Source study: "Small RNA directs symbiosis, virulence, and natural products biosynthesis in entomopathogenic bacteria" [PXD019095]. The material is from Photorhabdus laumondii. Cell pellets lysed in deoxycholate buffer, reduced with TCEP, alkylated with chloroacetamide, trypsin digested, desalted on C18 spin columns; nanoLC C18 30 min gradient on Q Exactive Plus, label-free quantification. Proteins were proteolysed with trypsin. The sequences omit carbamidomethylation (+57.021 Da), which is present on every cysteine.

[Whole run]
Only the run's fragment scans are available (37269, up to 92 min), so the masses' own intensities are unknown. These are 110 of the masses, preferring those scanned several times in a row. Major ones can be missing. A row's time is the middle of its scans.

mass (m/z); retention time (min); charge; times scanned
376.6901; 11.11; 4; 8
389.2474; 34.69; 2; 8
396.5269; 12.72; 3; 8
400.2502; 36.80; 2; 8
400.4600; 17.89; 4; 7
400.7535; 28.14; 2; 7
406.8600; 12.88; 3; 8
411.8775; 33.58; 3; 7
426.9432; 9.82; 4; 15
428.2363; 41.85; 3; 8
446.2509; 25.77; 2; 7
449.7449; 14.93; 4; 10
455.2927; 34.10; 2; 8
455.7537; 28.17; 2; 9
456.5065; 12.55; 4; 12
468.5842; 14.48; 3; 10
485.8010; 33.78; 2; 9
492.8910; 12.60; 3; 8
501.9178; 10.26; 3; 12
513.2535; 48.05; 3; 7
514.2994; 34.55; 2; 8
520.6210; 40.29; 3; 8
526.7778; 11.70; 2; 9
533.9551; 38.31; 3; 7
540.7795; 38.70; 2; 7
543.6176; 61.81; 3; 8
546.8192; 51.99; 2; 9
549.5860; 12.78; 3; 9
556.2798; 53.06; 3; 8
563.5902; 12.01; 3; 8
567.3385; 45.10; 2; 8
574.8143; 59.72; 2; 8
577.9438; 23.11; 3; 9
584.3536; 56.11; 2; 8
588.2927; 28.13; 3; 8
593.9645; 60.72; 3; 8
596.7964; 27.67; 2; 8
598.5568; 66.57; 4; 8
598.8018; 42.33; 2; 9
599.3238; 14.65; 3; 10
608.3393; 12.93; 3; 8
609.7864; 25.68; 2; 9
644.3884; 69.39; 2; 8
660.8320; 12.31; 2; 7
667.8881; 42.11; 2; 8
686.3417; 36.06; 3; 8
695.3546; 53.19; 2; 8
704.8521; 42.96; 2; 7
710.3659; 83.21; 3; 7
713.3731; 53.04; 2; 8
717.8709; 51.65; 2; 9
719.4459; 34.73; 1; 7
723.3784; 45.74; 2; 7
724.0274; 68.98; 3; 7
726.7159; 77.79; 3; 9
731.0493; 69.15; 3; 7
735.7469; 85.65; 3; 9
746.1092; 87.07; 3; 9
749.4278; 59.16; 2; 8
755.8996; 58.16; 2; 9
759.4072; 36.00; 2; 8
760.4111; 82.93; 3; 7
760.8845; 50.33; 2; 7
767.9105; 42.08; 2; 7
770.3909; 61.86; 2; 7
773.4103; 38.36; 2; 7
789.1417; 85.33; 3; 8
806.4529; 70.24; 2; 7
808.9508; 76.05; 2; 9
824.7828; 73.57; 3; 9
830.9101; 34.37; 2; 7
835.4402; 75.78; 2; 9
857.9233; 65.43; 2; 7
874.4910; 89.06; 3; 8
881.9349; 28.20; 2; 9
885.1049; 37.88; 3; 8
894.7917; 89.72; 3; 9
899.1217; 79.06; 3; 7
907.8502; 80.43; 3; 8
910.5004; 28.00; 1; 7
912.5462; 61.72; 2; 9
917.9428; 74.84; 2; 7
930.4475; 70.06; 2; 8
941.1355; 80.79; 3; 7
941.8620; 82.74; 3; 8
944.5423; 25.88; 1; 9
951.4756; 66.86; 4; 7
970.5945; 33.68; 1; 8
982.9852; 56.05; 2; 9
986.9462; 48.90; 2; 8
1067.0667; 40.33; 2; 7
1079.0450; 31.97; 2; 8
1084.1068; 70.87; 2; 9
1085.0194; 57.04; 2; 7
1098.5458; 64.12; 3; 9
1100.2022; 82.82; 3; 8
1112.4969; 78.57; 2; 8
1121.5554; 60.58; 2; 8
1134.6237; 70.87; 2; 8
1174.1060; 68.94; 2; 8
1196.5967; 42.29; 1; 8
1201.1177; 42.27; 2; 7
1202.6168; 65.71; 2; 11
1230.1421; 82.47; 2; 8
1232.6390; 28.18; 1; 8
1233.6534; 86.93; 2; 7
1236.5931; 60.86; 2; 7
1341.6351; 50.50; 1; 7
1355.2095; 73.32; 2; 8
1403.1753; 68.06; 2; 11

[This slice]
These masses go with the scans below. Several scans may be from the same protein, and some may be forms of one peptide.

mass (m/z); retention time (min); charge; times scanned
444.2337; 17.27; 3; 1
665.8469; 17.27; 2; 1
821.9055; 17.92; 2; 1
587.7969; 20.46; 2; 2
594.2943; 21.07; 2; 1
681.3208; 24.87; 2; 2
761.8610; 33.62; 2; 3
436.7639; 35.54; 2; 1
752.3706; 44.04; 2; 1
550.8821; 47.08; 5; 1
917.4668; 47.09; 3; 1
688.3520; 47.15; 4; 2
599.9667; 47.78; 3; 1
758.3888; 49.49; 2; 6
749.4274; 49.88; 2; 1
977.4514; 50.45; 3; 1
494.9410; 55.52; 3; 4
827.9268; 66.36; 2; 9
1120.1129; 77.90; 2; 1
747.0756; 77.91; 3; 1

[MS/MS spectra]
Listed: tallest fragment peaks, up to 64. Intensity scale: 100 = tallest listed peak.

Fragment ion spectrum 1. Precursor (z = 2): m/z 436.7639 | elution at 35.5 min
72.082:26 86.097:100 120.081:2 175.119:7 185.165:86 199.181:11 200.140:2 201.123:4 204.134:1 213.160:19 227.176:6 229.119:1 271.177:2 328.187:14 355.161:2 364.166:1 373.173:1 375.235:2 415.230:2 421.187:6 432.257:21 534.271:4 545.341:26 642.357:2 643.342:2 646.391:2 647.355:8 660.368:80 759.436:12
Peaks accounted for:
| m/z | ion |
|---|---|
| 175.119 | y1 |
| 375.235 | y3 |
| 432.257 | y4 |
| 545.341 | y5 |
| 660.368 | y6 |
| 759.436 | y7 |
| 213.160 | b2 |
| 328.187 | b3 |
| 271.177 | y2-NH3 |
| 415.230 | y4-NH3 |
| 642.357 | y6-H2O |
| 643.342 | y6-NH3 |
| 185.165 | a2 |
| 201.123 | internal SI |
| 229.119 | internal DL |
| 373.173 | internal DLGS |
| 72.082 | immonium V |
| 86.097 | immonium L/I |
First choice: LVDLGSIR
Confidence: 99%
Likely co-fragmented peptide: ILLIGCGK (2+), giving y2 204.134, b2 227.176, y3 364.166, y4 421.187, y5 534.271, y6 647.355

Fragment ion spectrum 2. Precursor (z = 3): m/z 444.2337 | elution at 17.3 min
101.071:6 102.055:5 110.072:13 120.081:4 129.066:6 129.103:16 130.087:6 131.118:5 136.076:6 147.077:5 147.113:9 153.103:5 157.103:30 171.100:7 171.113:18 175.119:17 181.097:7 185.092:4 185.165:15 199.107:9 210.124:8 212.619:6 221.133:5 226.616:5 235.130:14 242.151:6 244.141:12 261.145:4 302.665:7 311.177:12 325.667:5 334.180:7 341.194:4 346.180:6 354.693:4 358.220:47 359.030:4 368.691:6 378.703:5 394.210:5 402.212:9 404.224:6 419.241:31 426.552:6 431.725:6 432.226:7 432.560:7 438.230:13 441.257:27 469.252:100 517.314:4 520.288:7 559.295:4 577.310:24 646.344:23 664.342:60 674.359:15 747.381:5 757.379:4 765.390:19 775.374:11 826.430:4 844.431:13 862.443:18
Peaks accounted for:
| m/z | ion |
|---|---|
| 175.119 | y1 |
| 419.241 | y3 |
| 210.124 | y3 2+ |
| 520.288 | y4 |
| 577.310 | y5 |
| 664.342 | y6 |
| 765.390 | y7 |
| 862.443 | y8 |
| 431.725 | y8 2+ |
| 244.141 | b2 |
| 341.194 | b3 |
| 171.100 | b3 2+ |
| 469.252 | b4 |
| 235.130 | b4 2+ |
| 334.180 | b6 2+ |
| 402.212 | y3-NH3 |
| 559.295 | y5-H2O |
| 747.381 | y7-H2O |
| 844.431 | y8-H2O |
| 226.616 | b4-NH3 2+ |
| 325.667 | b6-NH3 2+ |
| 368.691 | b7-H2O 2+ |
| 441.257 | a4 |
| 438.230 | precursor-H2O 3+ |
| 171.113 | internal PT-CO |
| 181.097 | internal PT-H2O |
| 185.092 | internal SP |
| 199.107 | internal PT |
| 346.180 | internal TPF |
| 101.071 | immonium Q |
| 120.081 | immonium F |
First choice: RSPQPTSGTPFR
Confidence: 99%

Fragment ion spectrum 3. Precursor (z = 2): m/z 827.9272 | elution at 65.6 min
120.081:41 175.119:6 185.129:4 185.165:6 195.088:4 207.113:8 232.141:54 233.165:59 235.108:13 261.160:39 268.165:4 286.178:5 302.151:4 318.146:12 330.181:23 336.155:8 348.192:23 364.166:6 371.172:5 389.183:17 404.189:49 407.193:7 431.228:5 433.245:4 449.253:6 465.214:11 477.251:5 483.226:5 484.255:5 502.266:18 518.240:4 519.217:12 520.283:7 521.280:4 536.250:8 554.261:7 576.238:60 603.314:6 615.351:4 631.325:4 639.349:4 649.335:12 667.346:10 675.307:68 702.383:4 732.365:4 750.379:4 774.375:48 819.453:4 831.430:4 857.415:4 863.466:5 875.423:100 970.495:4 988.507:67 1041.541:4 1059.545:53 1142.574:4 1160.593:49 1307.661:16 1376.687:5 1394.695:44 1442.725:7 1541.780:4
Peaks accounted for: nothing assigned
First choice: not identified

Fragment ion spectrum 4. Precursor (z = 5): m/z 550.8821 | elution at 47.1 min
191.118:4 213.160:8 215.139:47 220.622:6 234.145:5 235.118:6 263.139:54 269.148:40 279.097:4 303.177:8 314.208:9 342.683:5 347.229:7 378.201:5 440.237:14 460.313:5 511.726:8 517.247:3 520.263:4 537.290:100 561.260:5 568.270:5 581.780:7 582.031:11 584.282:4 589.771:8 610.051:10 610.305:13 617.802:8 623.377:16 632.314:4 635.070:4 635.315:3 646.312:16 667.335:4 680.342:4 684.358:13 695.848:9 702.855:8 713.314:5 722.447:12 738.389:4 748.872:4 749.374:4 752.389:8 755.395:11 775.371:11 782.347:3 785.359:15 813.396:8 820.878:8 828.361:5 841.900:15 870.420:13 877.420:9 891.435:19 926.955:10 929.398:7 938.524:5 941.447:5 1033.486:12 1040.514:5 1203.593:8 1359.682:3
Peaks accounted for:
| m/z | ion |
|---|---|
| 303.177 | y2 |
| 440.237 | y3 |
| 220.622 | y3 2+ |
| 537.290 | y4 |
| 269.148 | y4 2+ |
| 684.358 | y5 |
| 342.683 | y5 2+ |
| 755.395 | y6 |
| 378.201 | y6 2+ |
| 870.420 | y7 |
| 1033.486 | y8 |
| 517.247 | y8 2+ |
| 1203.593 | y10 |
| 1359.682 | y12 |
| 680.342 | y12 2+ |
| 748.872 | y13 2+ |
| 775.371 | y22 3+ |
| 215.139 | b2 |
| 314.208 | b3 |
| 520.263 | y4-NH3 |
| 667.335 | y5-NH3 |
| 213.160 | internal LV |
| 235.118 | internal PH |
| 279.097 | internal YD |
| 749.374 | y13 2+ iso1 |
First choice: TLVLGGGHETAFAHGVGIYDAFPHQR
Confidence: 99%

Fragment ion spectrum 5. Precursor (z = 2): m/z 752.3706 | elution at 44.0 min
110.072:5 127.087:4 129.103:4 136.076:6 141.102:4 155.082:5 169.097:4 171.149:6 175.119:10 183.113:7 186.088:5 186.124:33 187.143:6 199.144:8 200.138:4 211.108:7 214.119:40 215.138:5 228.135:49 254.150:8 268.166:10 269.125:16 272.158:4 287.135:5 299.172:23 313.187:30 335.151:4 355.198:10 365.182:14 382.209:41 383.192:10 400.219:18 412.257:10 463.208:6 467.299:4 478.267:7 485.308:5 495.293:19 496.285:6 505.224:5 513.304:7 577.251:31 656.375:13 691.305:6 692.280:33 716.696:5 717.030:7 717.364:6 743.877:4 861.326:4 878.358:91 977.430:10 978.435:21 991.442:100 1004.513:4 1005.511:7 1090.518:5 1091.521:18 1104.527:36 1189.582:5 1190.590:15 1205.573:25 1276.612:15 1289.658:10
Peaks accounted for:
| m/z | ion |
|---|---|
| 175.119 | y1 |
| 335.151 | y2 |
| 463.208 | y3 |
| 577.251 | y4 |
| 692.280 | y5 |
| 878.358 | y6 |
| 991.442 | y7 |
| 1104.527 | y8 |
| 1205.573 | y9 |
| 1276.612 | y10 |
| 228.135 | b2 |
| 299.172 | b3 |
| 400.219 | b4 |
| 513.304 | b5 |
| 861.326 | y6-NH3 |
| 211.108 | b2-NH3 |
| 382.209 | b4-H2O |
| 383.192 | b4-NH3 |
| 495.293 | b5-H2O |
| 200.138 | a2 |
| 485.308 | a5 |
| 186.088 | internal NA |
| 187.143 | internal TI-CO |
| 215.138 | internal TI |
| 269.125 | internal NAT-H2O |
| 287.135 | internal NAT |
First choice: LNATIIWDNQCR
Confidence: 99%
Likely co-fragmented peptide: NVVVLGTQWGDEGK (2+), giving b2 214.119, b3 313.187, b4 412.257, y5 505.224, y6 691.305, y9 977.430, y10 1090.518, y11 1189.582

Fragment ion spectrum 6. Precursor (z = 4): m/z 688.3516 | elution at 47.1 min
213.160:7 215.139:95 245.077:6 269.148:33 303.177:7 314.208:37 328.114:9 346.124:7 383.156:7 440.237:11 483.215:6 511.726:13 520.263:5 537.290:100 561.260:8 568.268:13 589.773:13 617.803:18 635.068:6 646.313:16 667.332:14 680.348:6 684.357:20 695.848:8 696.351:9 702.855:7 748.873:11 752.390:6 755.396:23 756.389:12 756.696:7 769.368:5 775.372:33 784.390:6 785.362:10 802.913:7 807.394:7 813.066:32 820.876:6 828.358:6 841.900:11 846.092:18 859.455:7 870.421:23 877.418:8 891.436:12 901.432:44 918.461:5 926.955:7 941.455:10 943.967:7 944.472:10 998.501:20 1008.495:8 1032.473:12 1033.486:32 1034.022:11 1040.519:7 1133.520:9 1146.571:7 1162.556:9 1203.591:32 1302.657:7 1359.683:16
The same neutral mass as scan 4, at another charge and at about the same time. Recurring here: scan 4's y6, y7, y8, y10, y12, y12 2+, y13 2+ and y22 3+.
Peaks accounted for:
| m/z | ion |
|---|---|
| 303.177 | y2 |
| 440.237 | y3 |
| 537.290 | y4 |
| 269.148 | y4 2+ |
| 684.357 | y5 |
| 755.396 | y6 |
| 870.421 | y7 |
| 1033.486 | y8 |
| 1146.571 | y9 |
| 1203.591 | y10 |
| 1302.657 | y11 |
| 1359.683 | y12 |
| 680.348 | y12 2+ |
| 748.873 | y13 2+ |
| 784.390 | y14 2+ |
| 943.967 | y17 2+ |
| 1008.495 | y18 2+ |
| 1162.556 | y22 2+ |
| 775.372 | y22 3+ |
| 813.066 | y23 3+ |
| 846.092 | y24 3+ |
| 215.139 | b2 |
| 314.208 | b3 |
| 696.351 | b14 2+ |
| 802.913 | b17 2+ |
| 859.455 | b18 2+ |
| 998.501 | b20 2+ |
| 1034.022 | b21 2+ |
| 520.263 | y4-NH3 |
| 667.332 | y5-NH3 |
| 213.160 | internal LV |
| 756.389 | y6 iso1 |
| 944.472 | y17 2+ iso1 |
First choice: TLVLGGGHETAFAHGVGIYDAFPHQR
Confidence: 99%

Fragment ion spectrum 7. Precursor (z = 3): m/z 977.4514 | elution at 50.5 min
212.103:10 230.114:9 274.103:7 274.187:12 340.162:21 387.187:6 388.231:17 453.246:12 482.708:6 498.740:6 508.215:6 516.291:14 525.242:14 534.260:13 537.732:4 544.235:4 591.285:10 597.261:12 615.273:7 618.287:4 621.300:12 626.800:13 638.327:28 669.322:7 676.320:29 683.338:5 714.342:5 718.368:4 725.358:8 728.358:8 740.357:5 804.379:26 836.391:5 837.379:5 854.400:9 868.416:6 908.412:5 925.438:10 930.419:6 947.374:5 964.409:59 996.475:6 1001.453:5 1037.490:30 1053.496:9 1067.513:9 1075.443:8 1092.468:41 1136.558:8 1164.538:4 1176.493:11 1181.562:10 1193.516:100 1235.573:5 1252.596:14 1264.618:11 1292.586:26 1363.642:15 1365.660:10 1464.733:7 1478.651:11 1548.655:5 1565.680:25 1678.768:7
Peaks accounted for:
| m/z | ion |
|---|---|
| 274.187 | y2 |
| 388.231 | y3 |
| 516.291 | y4 |
| 676.320 | y5 |
| 804.379 | y6 |
| 964.409 | y7 |
| 482.708 | y7 2+ |
| 1092.468 | y8 |
| 1193.516 | y9 |
| 597.261 | y9 2+ |
| 1292.586 | y10 |
| 1478.651 | y12 |
| 1565.680 | y13 |
| 1678.768 | y14 |
| 525.242 | b5 |
| 638.327 | b6 |
| 725.358 | b7 |
| 854.400 | b8 |
| 925.438 | b9 |
| 1053.496 | b10 |
| 1181.562 | b11 |
| 1252.596 | b12 |
| 947.374 | y7-NH3 |
| 1075.443 | y8-NH3 |
| 1176.493 | y9-NH3 |
| 1548.655 | y13-NH3 |
| 508.215 | b5-NH3 |
| 621.300 | b6-NH3 |
| 836.391 | b8-H2O |
| 837.379 | b8-NH3 |
| 908.412 | b9-NH3 |
| 1164.538 | b11-NH3 |
| 1235.573 | b12-NH3 |
| 212.103 | internal NP |
| 230.114 | internal TQ |
| 274.103 | internal SDA |
| 340.162 | internal PNQ |
| 387.187 | internal ALSD |
| 453.246 | internal PNQL |
| 669.322 | internal PNQLSE |
First choice: ANPNQLSEAQQALSDAVTQCQCQNVR
Confidence: 99%
Likely co-fragmented peptide: MSTGLTVQVPEYISSGER (2+), giving b6 591.285, y9 1037.490, y10 1136.558, y11 1264.618, y13 1464.733

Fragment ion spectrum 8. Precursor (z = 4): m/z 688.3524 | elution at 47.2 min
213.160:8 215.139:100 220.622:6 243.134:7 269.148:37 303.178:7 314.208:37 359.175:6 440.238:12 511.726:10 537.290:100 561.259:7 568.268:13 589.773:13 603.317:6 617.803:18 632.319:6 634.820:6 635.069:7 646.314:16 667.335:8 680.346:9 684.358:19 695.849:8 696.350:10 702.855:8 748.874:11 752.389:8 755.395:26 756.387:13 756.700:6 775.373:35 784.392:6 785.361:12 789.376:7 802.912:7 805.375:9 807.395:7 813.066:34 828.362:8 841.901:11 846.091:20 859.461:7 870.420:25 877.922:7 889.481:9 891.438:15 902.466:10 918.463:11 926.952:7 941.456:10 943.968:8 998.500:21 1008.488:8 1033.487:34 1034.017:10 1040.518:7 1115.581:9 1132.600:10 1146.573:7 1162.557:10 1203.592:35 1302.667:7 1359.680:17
Same precursor as scan 6 and at about the same time. The peaks in common include scan 6's y13 2+, y14 2+, y17 2+, y18 2+, y22 2+, y22 3+, y23 3+ and y24 3+.
Peaks accounted for:
| m/z | ion |
|---|---|
| 303.178 | y2 |
| 440.238 | y3 |
| 220.622 | y3 2+ |
| 537.290 | y4 |
| 269.148 | y4 2+ |
| 684.358 | y5 |
| 755.395 | y6 |
| 870.420 | y7 |
| 1033.487 | y8 |
| 1146.573 | y9 |
| 1203.592 | y10 |
| 1302.667 | y11 |
| 1359.680 | y12 |
| 680.346 | y12 2+ |
| 748.874 | y13 2+ |
| 784.392 | y14 2+ |
| 943.968 | y17 2+ |
| 1008.488 | y18 2+ |
| 1162.557 | y22 2+ |
| 775.373 | y22 3+ |
| 813.066 | y23 3+ |
| 846.091 | y24 3+ |
| 634.820 | y24 4+ |
| 215.139 | b2 |
| 314.208 | b3 |
| 802.912 | b17 2+ |
| 859.461 | b18 2+ |
| 998.500 | b20 2+ |
| 1034.017 | b21 2+ |
| 667.335 | y5-NH3 |
| 213.160 | internal LV |
| 635.069 | y24 4+ iso1 |
| 756.387 | y6 iso1 |
First choice: TLVLGGGHETAFAHGVGIYDAFPHQR
Confidence: 99%

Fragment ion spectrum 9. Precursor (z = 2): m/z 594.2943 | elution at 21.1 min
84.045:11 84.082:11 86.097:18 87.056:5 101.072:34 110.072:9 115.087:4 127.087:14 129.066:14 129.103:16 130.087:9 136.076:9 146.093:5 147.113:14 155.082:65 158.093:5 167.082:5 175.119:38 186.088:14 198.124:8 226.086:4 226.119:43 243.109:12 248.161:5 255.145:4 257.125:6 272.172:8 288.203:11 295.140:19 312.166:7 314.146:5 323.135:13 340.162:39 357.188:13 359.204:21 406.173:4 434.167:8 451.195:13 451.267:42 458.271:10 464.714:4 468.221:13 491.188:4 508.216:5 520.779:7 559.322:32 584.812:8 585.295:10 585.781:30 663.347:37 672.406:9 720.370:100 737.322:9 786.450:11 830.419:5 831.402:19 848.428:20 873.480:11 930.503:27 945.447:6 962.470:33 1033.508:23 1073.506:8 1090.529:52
Peaks accounted for:
| m/z | ion |
|---|---|
| 175.119 | y1 |
| 288.203 | y2 |
| 451.267 | y3 |
| 663.347 | y5 |
| 720.370 | y6 |
| 848.428 | y7 |
| 962.470 | y8 |
| 1033.508 | y9 |
| 1090.529 | y10 |
| 155.082 | b2 |
| 226.119 | b3 |
| 340.162 | b4 |
| 468.221 | b5 |
| 737.322 | b8 |
| 158.093 | y1-NH3 |
| 830.419 | y7-H2O |
| 831.402 | y7-NH3 |
| 945.447 | y8-NH3 |
| 1073.506 | y10-NH3 |
| 323.135 | b4-NH3 |
| 451.195 | b5-NH3 |
| 508.216 | b6-NH3 |
| 127.087 | a2 |
| 198.124 | a3 |
| 312.166 | a4 |
| 585.295 | precursor-H2O 2+ |
| 585.781 | precursor-NH3 2+ |
| 129.066 | internal GA |
| 186.088 | internal AN |
| 243.109 | internal NQ |
| 314.146 | internal ANQ |
| 84.045 | immonium Q-NH3 |
| 86.097 | immonium L/I |
| 87.056 | immonium N |
| 101.072 | immonium Q |
| 136.076 | immonium Y |
First choice: PGANQGPDYLR
Confidence: 99%

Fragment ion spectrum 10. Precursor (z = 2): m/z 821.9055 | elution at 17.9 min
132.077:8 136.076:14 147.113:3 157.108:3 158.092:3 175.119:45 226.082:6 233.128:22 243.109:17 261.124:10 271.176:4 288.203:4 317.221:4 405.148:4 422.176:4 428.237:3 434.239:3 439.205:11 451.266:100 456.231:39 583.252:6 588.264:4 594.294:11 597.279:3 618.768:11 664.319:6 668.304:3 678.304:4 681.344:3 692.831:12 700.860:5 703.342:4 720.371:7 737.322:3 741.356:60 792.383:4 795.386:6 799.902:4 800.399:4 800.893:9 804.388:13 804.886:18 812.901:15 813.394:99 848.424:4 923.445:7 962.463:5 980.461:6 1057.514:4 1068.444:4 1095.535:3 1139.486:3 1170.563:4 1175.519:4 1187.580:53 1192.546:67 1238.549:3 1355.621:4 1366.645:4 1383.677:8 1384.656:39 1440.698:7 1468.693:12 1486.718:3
Relative to scan 9, the neutral mass is about 455.22 Da heavier. Shared peaks include that scan's y1, y2, y3, y6, y7 and y8. Shifted by that mass: that scan's b3 to 681.344 (b7 here), b4 to 795.386 (b8 here), b5 to 923.445 (b9 here), b8 to 1192.546 (b12 here).
Peaks accounted for:
| m/z | ion |
|---|---|
| 175.119 | y1 |
| 288.203 | y2 |
| 451.266 | y3 |
| 720.371 | y6 |
| 848.424 | y7 |
| 962.463 | y8 |
| 1187.580 | y11 |
| 594.294 | y11 2+ |
| 700.860 | y13 2+ |
| 243.109 | b2 |
| 456.231 | b4 |
| 681.344 | b7 |
| 795.386 | b8 |
| 923.445 | b9 |
| 980.461 | b10 |
| 1192.546 | b12 |
| 678.304 | b13 2+ |
| 1468.693 | b14 |
| 157.108 | y1-H2O |
| 158.092 | y1-NH3 |
| 271.176 | y2-NH3 |
| 434.239 | y3-NH3 |
| 703.342 | y6-NH3 |
| 1170.563 | y11-NH3 |
| 1383.677 | y13-NH3 |
| 226.082 | b2-NH3 |
| 439.205 | b4-NH3 |
| 664.319 | b7-NH3 |
| 1175.519 | b12-NH3 |
| 588.264 | b12-NH3 2+ |
| 428.237 | a4 |
| 1440.698 | a14 |
| 812.901 | precursor-H2O 2+ |
| 813.394 | precursor-NH3 2+ |
| 136.076 | immonium Y |
First choice: NQGRPGANQGPDYLR
Confidence: 99%

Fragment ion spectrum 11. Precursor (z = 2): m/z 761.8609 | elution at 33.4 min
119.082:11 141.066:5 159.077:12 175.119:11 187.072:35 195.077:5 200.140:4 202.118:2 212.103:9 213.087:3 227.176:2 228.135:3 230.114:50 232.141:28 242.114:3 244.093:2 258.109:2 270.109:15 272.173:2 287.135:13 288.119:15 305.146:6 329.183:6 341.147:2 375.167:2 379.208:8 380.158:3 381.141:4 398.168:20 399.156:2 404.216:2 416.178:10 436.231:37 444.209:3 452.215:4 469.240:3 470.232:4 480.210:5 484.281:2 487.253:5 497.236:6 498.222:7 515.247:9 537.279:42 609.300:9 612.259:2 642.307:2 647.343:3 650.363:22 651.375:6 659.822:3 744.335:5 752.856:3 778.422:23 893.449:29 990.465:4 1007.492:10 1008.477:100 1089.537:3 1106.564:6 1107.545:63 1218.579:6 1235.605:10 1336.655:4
Peaks accounted for: nothing assigned
First choice: unassigned

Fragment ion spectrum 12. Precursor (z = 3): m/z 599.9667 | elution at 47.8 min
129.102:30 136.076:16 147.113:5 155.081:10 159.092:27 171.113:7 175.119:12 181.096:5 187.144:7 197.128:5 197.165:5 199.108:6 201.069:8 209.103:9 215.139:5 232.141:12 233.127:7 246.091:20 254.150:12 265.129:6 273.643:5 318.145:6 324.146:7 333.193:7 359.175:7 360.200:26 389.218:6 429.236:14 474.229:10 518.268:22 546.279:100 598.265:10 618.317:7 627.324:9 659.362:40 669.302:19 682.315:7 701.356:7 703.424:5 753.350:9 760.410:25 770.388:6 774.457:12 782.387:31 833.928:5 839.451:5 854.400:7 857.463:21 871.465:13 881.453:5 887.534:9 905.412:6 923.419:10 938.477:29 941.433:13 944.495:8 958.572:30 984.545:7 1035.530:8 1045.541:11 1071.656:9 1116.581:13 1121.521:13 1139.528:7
Peaks accounted for:
| m/z | ion |
|---|---|
| 175.119 | y1 |
| 232.141 | y2 |
| 360.200 | y3 |
| 546.279 | y4 |
| 273.643 | y4 2+ |
| 659.362 | y5 |
| 760.410 | y6 |
| 857.463 | y7 |
| 429.236 | y7 2+ |
| 944.495 | y8 |
| 1045.541 | y9 |
| 1116.581 | y10 |
| 627.324 | y11 2+ |
| 518.268 | y13 3+ |
| 833.928 | y14 2+ |
| 246.091 | b2 |
| 359.175 | b3 |
| 682.315 | b5 |
| 753.350 | b6 |
| 854.400 | b7 |
| 941.433 | b8 |
| 1139.528 | b10 |
| 265.129 | y4-NH3 2+ |
| 839.451 | y7-H2O |
| 923.419 | b8-H2O |
| 1121.521 | b10-H2O |
| 171.113 | internal PT-CO |
| 181.096 | internal PT-H2O |
| 187.144 | internal TI-CO |
| 197.128 | internal TI-H2O |
| 199.108 | internal PT |
| 209.103 | internal HA |
| 215.139 | internal TI |
| 324.146 | internal WH |
| 159.092 | immonium W |
First choice: MNLWHATSPTIWQGR
Confidence: 99%
Likely co-fragmented peptide: YPGVLAYMER (2+), giving b3 318.145, y4 598.265, y5 669.302, y6 782.387, y7 881.453, y8 938.477, y9 1035.530

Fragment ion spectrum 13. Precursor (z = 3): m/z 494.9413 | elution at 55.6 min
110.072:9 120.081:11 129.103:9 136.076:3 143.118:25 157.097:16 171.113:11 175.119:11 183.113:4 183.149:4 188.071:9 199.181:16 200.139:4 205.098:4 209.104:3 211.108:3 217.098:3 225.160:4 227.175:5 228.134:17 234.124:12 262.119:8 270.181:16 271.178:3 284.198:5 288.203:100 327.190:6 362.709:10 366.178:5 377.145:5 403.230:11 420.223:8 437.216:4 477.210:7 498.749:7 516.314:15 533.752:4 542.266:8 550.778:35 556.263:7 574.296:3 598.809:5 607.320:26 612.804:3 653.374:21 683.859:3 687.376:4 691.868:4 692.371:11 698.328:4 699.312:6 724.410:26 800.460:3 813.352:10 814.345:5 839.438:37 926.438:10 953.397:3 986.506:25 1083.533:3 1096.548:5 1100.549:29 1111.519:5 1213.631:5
Peaks accounted for:
| m/z | ion |
|---|---|
| 175.119 | y1 |
| 288.203 | y2 |
| 403.230 | y3 |
| 516.314 | y4 |
| 653.374 | y5 |
| 327.190 | y5 2+ |
| 724.410 | y6 |
| 362.709 | y6 2+ |
| 839.438 | y7 |
| 420.223 | y7 2+ |
| 986.506 | y8 |
| 1100.549 | y9 |
| 550.778 | y9 2+ |
| 1213.631 | y10 |
| 607.320 | y10 2+ |
| 692.371 | y12 2+ |
| 157.097 | b2 |
| 270.181 | b3 |
| 271.178 | y2-NH3 |
| 1083.533 | y9-NH3 |
| 542.266 | y9-NH3 2+ |
| 598.809 | y10-NH3 2+ |
| 683.859 | y12-NH3 2+ |
| 129.103 | a2 |
| 143.118 | internal GI-CO |
| 171.113 | internal GI |
| 199.181 | internal II-CO |
| 200.139 | internal IN-CO |
| 209.104 | internal AH |
| 227.175 | internal II |
| 228.134 | internal IN |
| 234.124 | internal NF-CO |
| 262.119 | internal NF |
| 284.198 | internal GII |
| 366.178 | internal HLD |
| 377.145 | internal NFD |
| 437.216 | internal DAHL |
| 110.072 | immonium H |
| 120.081 | immonium F |
First choice: VGIINFDAHLDLR
Confidence: 99%

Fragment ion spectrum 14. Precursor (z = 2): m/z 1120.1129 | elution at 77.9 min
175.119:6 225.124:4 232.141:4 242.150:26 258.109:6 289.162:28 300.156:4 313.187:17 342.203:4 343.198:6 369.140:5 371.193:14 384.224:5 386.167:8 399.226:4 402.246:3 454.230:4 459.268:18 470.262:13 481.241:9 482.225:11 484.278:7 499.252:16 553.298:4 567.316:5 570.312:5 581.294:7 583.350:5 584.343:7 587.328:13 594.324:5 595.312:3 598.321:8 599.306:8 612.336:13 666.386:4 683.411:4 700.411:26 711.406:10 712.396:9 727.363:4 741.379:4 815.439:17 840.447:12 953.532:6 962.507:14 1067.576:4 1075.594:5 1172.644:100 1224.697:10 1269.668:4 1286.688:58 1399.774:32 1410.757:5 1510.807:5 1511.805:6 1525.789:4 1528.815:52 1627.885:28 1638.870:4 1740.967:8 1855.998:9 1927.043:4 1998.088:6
Peaks accounted for:
| m/z | ion |
|---|---|
| 175.119 | y1 |
| 232.141 | y2 |
| 289.162 | y3 |
| 402.246 | y4 |
| 459.268 | y5 |
| 587.328 | y6 |
| 700.411 | y7 |
| 815.439 | y8 |
| 962.507 | y9 |
| 1075.594 | y10 |
| 1172.644 | y11 |
| 1286.688 | y12 |
| 1399.774 | y13 |
| 1528.815 | y14 |
| 1627.885 | y15 |
| 1740.967 | y16 |
| 1855.998 | y17 |
| 1927.043 | y18 |
| 242.150 | b2 |
| 313.187 | b3 |
| 384.224 | b4 |
| 499.252 | b5 |
| 612.336 | b6 |
| 711.406 | b7 |
| 840.447 | b8 |
| 953.532 | b9 |
| 1067.576 | b10 |
| 1269.668 | y12-NH3 |
| 1510.807 | y14-H2O |
| 225.124 | b2-NH3 |
| 481.241 | b5-H2O |
| 482.225 | b5-NH3 |
| 594.324 | b6-H2O |
| 595.312 | b6-NH3 |
| 584.343 | a6 |
| 683.411 | a7 |
| 258.109 | internal AAD |
| 300.156 | internal ADL |
| 342.203 | internal LVE |
| 371.193 | internal AADL |
| 386.167 | internal QAAD |
| 399.226 | internal ADLV |
| 454.230 | internal ELNP |
| 1511.805 | y14-H2O iso1 |
First choice: LQAADLVELNPLFDIQGIGGR
Confidence: 99%

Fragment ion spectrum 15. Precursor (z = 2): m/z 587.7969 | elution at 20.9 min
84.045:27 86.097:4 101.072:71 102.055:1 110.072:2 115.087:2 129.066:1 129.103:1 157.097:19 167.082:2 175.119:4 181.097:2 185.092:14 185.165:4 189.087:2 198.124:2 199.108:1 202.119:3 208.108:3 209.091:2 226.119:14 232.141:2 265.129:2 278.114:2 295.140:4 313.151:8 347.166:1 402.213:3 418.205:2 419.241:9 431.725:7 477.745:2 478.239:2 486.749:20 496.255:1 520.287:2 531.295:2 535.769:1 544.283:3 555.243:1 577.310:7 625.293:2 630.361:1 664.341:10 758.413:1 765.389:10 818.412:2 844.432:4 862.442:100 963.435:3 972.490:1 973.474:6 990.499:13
Relative to scan 2, the neutral mass is about 156.10 Da lighter. The peaks in common include scan 2's y1, y3, y4, y5, y6, y7, y8 and y8 2+. Shifted by that mass: scan 2's b3 to 185.092 (b2 here), b4 to 313.151 (b3 here).
Peaks accounted for:
| m/z | ion |
|---|---|
| 175.119 | y1 |
| 419.241 | y3 |
| 520.287 | y4 |
| 577.310 | y5 |
| 664.341 | y6 |
| 765.389 | y7 |
| 862.442 | y8 |
| 431.725 | y8 2+ |
| 990.499 | y9 |
| 544.283 | y10 2+ |
| 185.092 | b2 |
| 313.151 | b3 |
| 402.213 | y3-NH3 |
| 844.432 | y8-H2O |
| 972.490 | y9-H2O |
| 973.474 | y9-NH3 |
| 486.749 | y9-H2O 2+ |
| 535.769 | y10-NH3 2+ |
| 167.082 | b2-H2O |
| 295.140 | b3-H2O |
| 157.097 | a2 |
| 181.097 | internal PT-H2O |
| 189.087 | internal TS |
| 198.124 | internal PQ-CO |
| 199.108 | internal PT |
| 226.119 | internal PQ |
| 84.045 | immonium Q-NH3 |
| 101.072 | immonium Q |
First choice: SPQPTSGTPFR
Confidence: 99%

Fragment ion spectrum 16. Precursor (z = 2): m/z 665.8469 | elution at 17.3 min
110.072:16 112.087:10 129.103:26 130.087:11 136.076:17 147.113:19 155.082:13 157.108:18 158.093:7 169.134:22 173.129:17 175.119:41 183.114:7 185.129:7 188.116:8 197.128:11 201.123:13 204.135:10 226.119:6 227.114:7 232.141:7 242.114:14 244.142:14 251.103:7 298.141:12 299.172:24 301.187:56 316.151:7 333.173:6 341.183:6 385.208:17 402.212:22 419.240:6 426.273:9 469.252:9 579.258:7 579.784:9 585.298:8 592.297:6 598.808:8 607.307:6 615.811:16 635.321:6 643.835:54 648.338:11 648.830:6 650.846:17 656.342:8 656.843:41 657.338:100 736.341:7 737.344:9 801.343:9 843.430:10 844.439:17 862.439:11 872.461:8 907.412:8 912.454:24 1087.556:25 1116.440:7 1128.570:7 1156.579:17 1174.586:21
The same neutral mass as scan 2, in a different charge state and at about the same time. The peaks in common include scan 2's b2, b4, y1, y3 and y8.
Peaks accounted for:
| m/z | ion |
|---|---|
| 175.119 | y1 |
| 419.240 | y3 |
| 862.439 | y8 |
| 1087.556 | y10 |
| 1174.586 | y11 |
| 244.142 | b2 |
| 469.252 | b4 |
| 912.454 | b9 |
| 1156.579 | b11 |
| 157.108 | y1-H2O |
| 158.093 | y1-NH3 |
| 402.212 | y3-NH3 |
| 844.439 | y8-H2O |
| 227.114 | b2-NH3 |
| 1128.570 | a11 |
| 656.843 | precursor-H2O 2+ |
| 657.338 | precursor-NH3 2+ |
| 112.087 | immonium R-NH3 |
First choice: RSPQPTSGTPFR
Confidence: 99%

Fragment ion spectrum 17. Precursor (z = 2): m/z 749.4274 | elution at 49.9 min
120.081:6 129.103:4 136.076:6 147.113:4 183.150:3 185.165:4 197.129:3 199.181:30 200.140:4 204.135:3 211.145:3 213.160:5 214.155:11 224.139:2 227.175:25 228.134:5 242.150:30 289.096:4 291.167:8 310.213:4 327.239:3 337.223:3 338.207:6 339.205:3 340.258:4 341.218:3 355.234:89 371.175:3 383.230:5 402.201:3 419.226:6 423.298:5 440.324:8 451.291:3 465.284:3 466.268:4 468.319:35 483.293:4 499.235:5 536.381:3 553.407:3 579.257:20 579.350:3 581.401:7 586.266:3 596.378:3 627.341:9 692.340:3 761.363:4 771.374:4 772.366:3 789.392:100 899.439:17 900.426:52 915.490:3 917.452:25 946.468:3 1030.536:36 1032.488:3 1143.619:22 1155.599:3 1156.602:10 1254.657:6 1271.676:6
Peaks accounted for:
| m/z | ion |
|---|---|
| 147.113 | y1 |
| 204.135 | y2 |
| 291.167 | y3 |
| 419.226 | y4 |
| 579.257 | y5 |
| 692.340 | y6 |
| 789.392 | y7 |
| 917.452 | y8 |
| 1030.536 | y9 |
| 1143.619 | y10 |
| 1271.676 | y11 |
| 227.175 | b2 |
| 355.234 | b3 |
| 468.319 | b4 |
| 581.401 | b5 |
| 129.103 | y1-H2O |
| 402.201 | y4-NH3 |
| 772.366 | y7-NH3 |
| 899.439 | y8-H2O |
| 900.426 | y8-NH3 |
| 1254.657 | y11-NH3 |
| 627.341 | y11-H2O 2+ |
| 337.223 | b3-H2O |
| 338.207 | b3-NH3 |
| 451.291 | b4-NH3 |
| 199.181 | a2 |
| 327.239 | a3 |
| 440.324 | a4 |
| 553.407 | a5 |
| 183.150 | internal PI-CO |
| 211.145 | internal PI |
| 214.155 | internal LQ-CO |
| 242.150 | internal LQ |
| 289.096 | internal CQ |
| 339.205 | internal IQP |
| 371.175 | internal PIC |
| 483.293 | internal QLIQ |
| 499.235 | internal QPIC |
| 586.266 | internal PICQS |
First choice: LLQLIQPICQSGK
Confidence: 99%

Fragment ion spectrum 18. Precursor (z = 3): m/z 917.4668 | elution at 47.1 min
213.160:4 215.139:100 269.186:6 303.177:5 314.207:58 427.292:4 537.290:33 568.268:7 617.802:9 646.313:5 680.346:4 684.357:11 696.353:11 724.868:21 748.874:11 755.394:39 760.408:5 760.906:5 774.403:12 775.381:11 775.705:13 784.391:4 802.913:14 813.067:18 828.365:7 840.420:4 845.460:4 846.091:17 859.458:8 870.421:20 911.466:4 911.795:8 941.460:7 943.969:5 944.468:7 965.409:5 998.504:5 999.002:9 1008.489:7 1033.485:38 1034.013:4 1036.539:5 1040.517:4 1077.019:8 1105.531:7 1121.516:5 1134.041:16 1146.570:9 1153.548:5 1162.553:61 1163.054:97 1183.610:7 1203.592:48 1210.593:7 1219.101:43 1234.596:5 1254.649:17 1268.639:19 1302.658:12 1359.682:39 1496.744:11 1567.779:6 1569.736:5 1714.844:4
The same neutral mass as scan 6, at another charge and at about the same time. The peaks in common include that scan's y12 2+, y13 2+, y14 2+, y17 2+, y18 2+, y22 2+, y23 3+ and y24 3+.
Peaks accounted for:
| m/z | ion |
|---|---|
| 303.177 | y2 |
| 537.290 | y4 |
| 684.357 | y5 |
| 755.394 | y6 |
| 870.421 | y7 |
| 1033.485 | y8 |
| 1146.570 | y9 |
| 1203.592 | y10 |
| 1302.658 | y11 |
| 1359.682 | y12 |
| 680.346 | y12 2+ |
| 1496.744 | y13 |
| 748.874 | y13 2+ |
| 1567.779 | y14 |
| 784.391 | y14 2+ |
| 1714.844 | y15 |
| 943.969 | y17 2+ |
| 1008.489 | y18 2+ |
| 1077.019 | y19 2+ |
| 1105.531 | y20 2+ |
| 1134.041 | y21 2+ |
| 1162.553 | y22 2+ |
| 1219.101 | y23 2+ |
| 813.067 | y23 3+ |
| 1268.639 | y24 2+ |
| 846.091 | y24 3+ |
| 215.139 | b2 |
| 314.207 | b3 |
| 427.292 | b4 |
| 1036.539 | b11 |
| 1183.610 | b12 |
| 1254.649 | b13 |
| 696.353 | b14 2+ |
| 724.868 | b15 2+ |
| 774.403 | b16 2+ |
| 802.913 | b17 2+ |
| 859.458 | b18 2+ |
| 998.504 | b20 2+ |
| 1034.013 | b21 2+ |
| 775.381 | y14-H2O 2+ |
| 1153.548 | y22-H2O 2+ |
| 911.466 | precursor-H2O 3+ |
| 911.795 | precursor-NH3 3+ |
| 213.160 | internal LV |
| 944.468 | y17 2+ iso1 |
| 999.002 | b20 2+ iso1 |
| 1163.054 | y22 2+ iso1 |
First choice: TLVLGGGHETAFAHGVGIYDAFPHQR
Confidence: 99%

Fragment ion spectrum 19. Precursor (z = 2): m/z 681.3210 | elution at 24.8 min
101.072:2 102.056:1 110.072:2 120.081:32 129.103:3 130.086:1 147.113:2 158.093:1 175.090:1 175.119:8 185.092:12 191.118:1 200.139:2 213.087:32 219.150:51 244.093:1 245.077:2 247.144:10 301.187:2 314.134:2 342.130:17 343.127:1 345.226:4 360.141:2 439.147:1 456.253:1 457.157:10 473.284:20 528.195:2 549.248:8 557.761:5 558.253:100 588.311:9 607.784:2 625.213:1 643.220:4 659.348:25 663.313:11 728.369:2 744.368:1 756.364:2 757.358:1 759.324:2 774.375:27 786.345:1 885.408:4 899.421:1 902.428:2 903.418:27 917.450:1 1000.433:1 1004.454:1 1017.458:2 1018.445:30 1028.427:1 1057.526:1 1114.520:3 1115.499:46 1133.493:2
Peaks accounted for: nothing assigned
First choice: no peptide assigned

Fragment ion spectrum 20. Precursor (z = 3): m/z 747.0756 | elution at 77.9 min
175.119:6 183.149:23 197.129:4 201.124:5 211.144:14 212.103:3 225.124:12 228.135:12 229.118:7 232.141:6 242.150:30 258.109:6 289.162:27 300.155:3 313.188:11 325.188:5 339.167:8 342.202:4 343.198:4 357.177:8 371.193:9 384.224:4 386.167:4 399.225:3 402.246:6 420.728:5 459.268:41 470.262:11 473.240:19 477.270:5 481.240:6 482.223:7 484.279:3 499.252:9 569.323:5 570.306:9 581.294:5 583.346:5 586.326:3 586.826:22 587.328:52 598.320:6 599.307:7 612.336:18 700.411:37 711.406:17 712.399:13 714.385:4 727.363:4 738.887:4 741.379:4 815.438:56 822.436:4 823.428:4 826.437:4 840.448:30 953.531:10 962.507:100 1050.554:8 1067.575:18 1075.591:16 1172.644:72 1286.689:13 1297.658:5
The same neutral mass as scan 14, at another charge and at about the same time. The peaks in common include that scan's y5, y6, y7, y8, y9, y10, y11 and y12.
Peaks accounted for:
| m/z | ion |
|---|---|
| 175.119 | y1 |
| 232.141 | y2 |
| 289.162 | y3 |
| 402.246 | y4 |
| 459.268 | y5 |
| 587.328 | y6 |
| 700.411 | y7 |
| 815.438 | y8 |
| 962.507 | y9 |
| 1075.591 | y10 |
| 1172.644 | y11 |
| 586.826 | y11 2+ |
| 1286.689 | y12 |
| 242.150 | b2 |
| 313.188 | b3 |
| 384.224 | b4 |
| 499.252 | b5 |
| 612.336 | b6 |
| 711.406 | b7 |
| 840.448 | b8 |
| 953.531 | b9 |
| 1067.575 | b10 |
| 570.306 | y6-NH3 |
| 473.240 | y9-NH3 2+ |
| 225.124 | b2-NH3 |
| 481.240 | b5-H2O |
| 482.223 | b5-NH3 |
| 822.436 | b8-H2O |
| 823.428 | b8-NH3 |
| 1050.554 | b10-NH3 |
| 183.149 | internal PL-CO |
| 201.124 | internal DL-CO |
| 211.144 | internal PL |
| 212.103 | internal NP |
| 228.135 | internal LN |
| 229.118 | internal DL |
| 258.109 | internal AAD |
| 300.155 | internal ADL |
| 325.188 | internal LNP |
| 339.167 | internal ELN-H2O |
| 342.202 | internal LVE |
| 357.177 | internal ELN |
| 371.193 | internal AADL |
| 386.167 | internal QAAD |
| 399.225 | internal ADLV |
| 586.326 | internal PLFDI |
| 714.385 | internal PLFDIQ |
| 712.399 | b7 iso1 |
First choice: LQAADLVELNPLFDIQGIGGR
Confidence: 99%

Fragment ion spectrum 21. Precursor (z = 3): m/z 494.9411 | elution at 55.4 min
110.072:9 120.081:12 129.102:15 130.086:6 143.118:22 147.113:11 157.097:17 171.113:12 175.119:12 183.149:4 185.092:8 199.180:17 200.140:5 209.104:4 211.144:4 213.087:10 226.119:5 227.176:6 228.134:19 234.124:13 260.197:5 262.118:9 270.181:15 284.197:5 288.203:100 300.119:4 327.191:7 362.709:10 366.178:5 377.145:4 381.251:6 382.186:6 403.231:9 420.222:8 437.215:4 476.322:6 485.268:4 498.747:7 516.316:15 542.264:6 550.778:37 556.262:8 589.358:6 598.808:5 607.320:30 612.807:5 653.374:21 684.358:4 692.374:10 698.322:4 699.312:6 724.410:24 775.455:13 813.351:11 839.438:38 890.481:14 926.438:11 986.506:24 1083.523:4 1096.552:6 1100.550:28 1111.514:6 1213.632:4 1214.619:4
Same precursor as scan 13 and at about the same time. Shared peaks include scan 13's y7, y7 2+, y8, y9, y9 2+, y10, y10 2+ and y12 2+.
Peaks accounted for:
| m/z | ion |
|---|---|
| 175.119 | y1 |
| 288.203 | y2 |
| 403.231 | y3 |
| 516.316 | y4 |
| 653.374 | y5 |
| 327.191 | y5 2+ |
| 724.410 | y6 |
| 362.709 | y6 2+ |
| 839.438 | y7 |
| 420.222 | y7 2+ |
| 986.506 | y8 |
| 1100.550 | y9 |
| 550.778 | y9 2+ |
| 1213.632 | y10 |
| 607.320 | y10 2+ |
| 692.374 | y12 2+ |
| 157.097 | b2 |
| 270.181 | b3 |
| 1083.523 | y9-NH3 |
| 542.264 | y9-NH3 2+ |
| 598.808 | y10-NH3 2+ |
| 129.102 | a2 |
| 143.118 | internal GI-CO |
| 171.113 | internal GI |
| 199.180 | internal II-CO |
| 200.140 | internal IN-CO |
| 209.104 | internal AH |
| 227.176 | internal II |
| 228.134 | internal IN |
| 234.124 | internal NF-CO |
| 262.118 | internal NF |
| 284.197 | internal GII |
| 366.178 | internal HLD |
| 377.145 | internal NFD |
| 437.215 | internal DAHL |
| 110.072 | immonium H |
| 120.081 | immonium F |
| 1214.619 | y10 iso1 |
First choice: VGIINFDAHLDLR
Confidence: 99%

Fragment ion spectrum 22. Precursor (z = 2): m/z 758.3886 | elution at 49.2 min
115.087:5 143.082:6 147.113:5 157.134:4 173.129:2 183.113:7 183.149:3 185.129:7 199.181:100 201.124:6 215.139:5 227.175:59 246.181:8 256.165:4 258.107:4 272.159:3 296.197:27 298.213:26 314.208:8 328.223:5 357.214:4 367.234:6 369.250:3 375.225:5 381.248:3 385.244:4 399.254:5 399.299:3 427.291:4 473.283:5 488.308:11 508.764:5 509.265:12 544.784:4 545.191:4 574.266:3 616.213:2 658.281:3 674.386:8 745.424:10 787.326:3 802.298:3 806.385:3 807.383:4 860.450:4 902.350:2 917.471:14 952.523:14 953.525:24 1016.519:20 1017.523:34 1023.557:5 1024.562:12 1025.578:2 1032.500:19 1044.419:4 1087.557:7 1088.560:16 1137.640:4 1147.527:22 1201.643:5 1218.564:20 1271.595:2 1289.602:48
Peaks accounted for: nothing assigned
First choice: unassigned
Part of the spectrum fits: IIAADNGDAWLEVK (2+), giving y1 147.113, b2 227.175, y2 246.181, b3 298.213, b4 369.250, y3 375.225, y4 488.308, y5 674.386, y6 745.424, y7 860.450, y8 917.471

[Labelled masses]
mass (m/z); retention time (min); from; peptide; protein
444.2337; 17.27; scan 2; RSPQPTSGTPFR; hutG
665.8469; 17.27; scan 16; RSPQPTSGTPFR; hutG
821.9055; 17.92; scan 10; NQGRPGANQGPDYLR; hutG
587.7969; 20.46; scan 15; SPQPTSGTPFR; hutG
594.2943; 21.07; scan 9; PGANQGPDYLR; hutG
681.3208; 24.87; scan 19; unlabelled; -
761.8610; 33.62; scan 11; unlabelled; -
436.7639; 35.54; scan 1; LVDLGSIR; hutG
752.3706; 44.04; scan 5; LNATIIWDNQCR; hutG
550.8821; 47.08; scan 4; TLVLGGGHETAFAHGVGIYDAFPHQR; hutG
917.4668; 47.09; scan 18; TLVLGGGHETAFAHGVGIYDAFPHQR; hutG
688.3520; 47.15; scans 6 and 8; TLVLGGGHETAFAHGVGIYDAFPHQR; hutG
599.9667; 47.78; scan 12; MNLWHATSPTIWQGR; hutG
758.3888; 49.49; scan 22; unlabelled; -
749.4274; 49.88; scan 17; LLQLIQPICQSGK; hutG
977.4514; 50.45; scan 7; ANPNQLSEAQQALSDAVTQCQCQNVR; hutG
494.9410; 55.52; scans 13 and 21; VGIINFDAHLDLR; hutG
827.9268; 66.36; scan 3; unlabelled; -
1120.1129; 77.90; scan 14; LQAADLVELNPLFDIQGIGGR; hutG
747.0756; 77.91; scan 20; LQAADLVELNPLFDIQGIGGR; hutG

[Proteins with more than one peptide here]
- Scans 1, 2, 4, 5, 6, 7, 8, 9, 10, 12, 13, 14, 15, 16, 17, 18, 20 and 21: 12 peptides of Formimidoylglutamase (hutG, P60110). These scans cover residues 1-15, 60-74, 89-173, 209-220 and 271-304 of its 318 residues.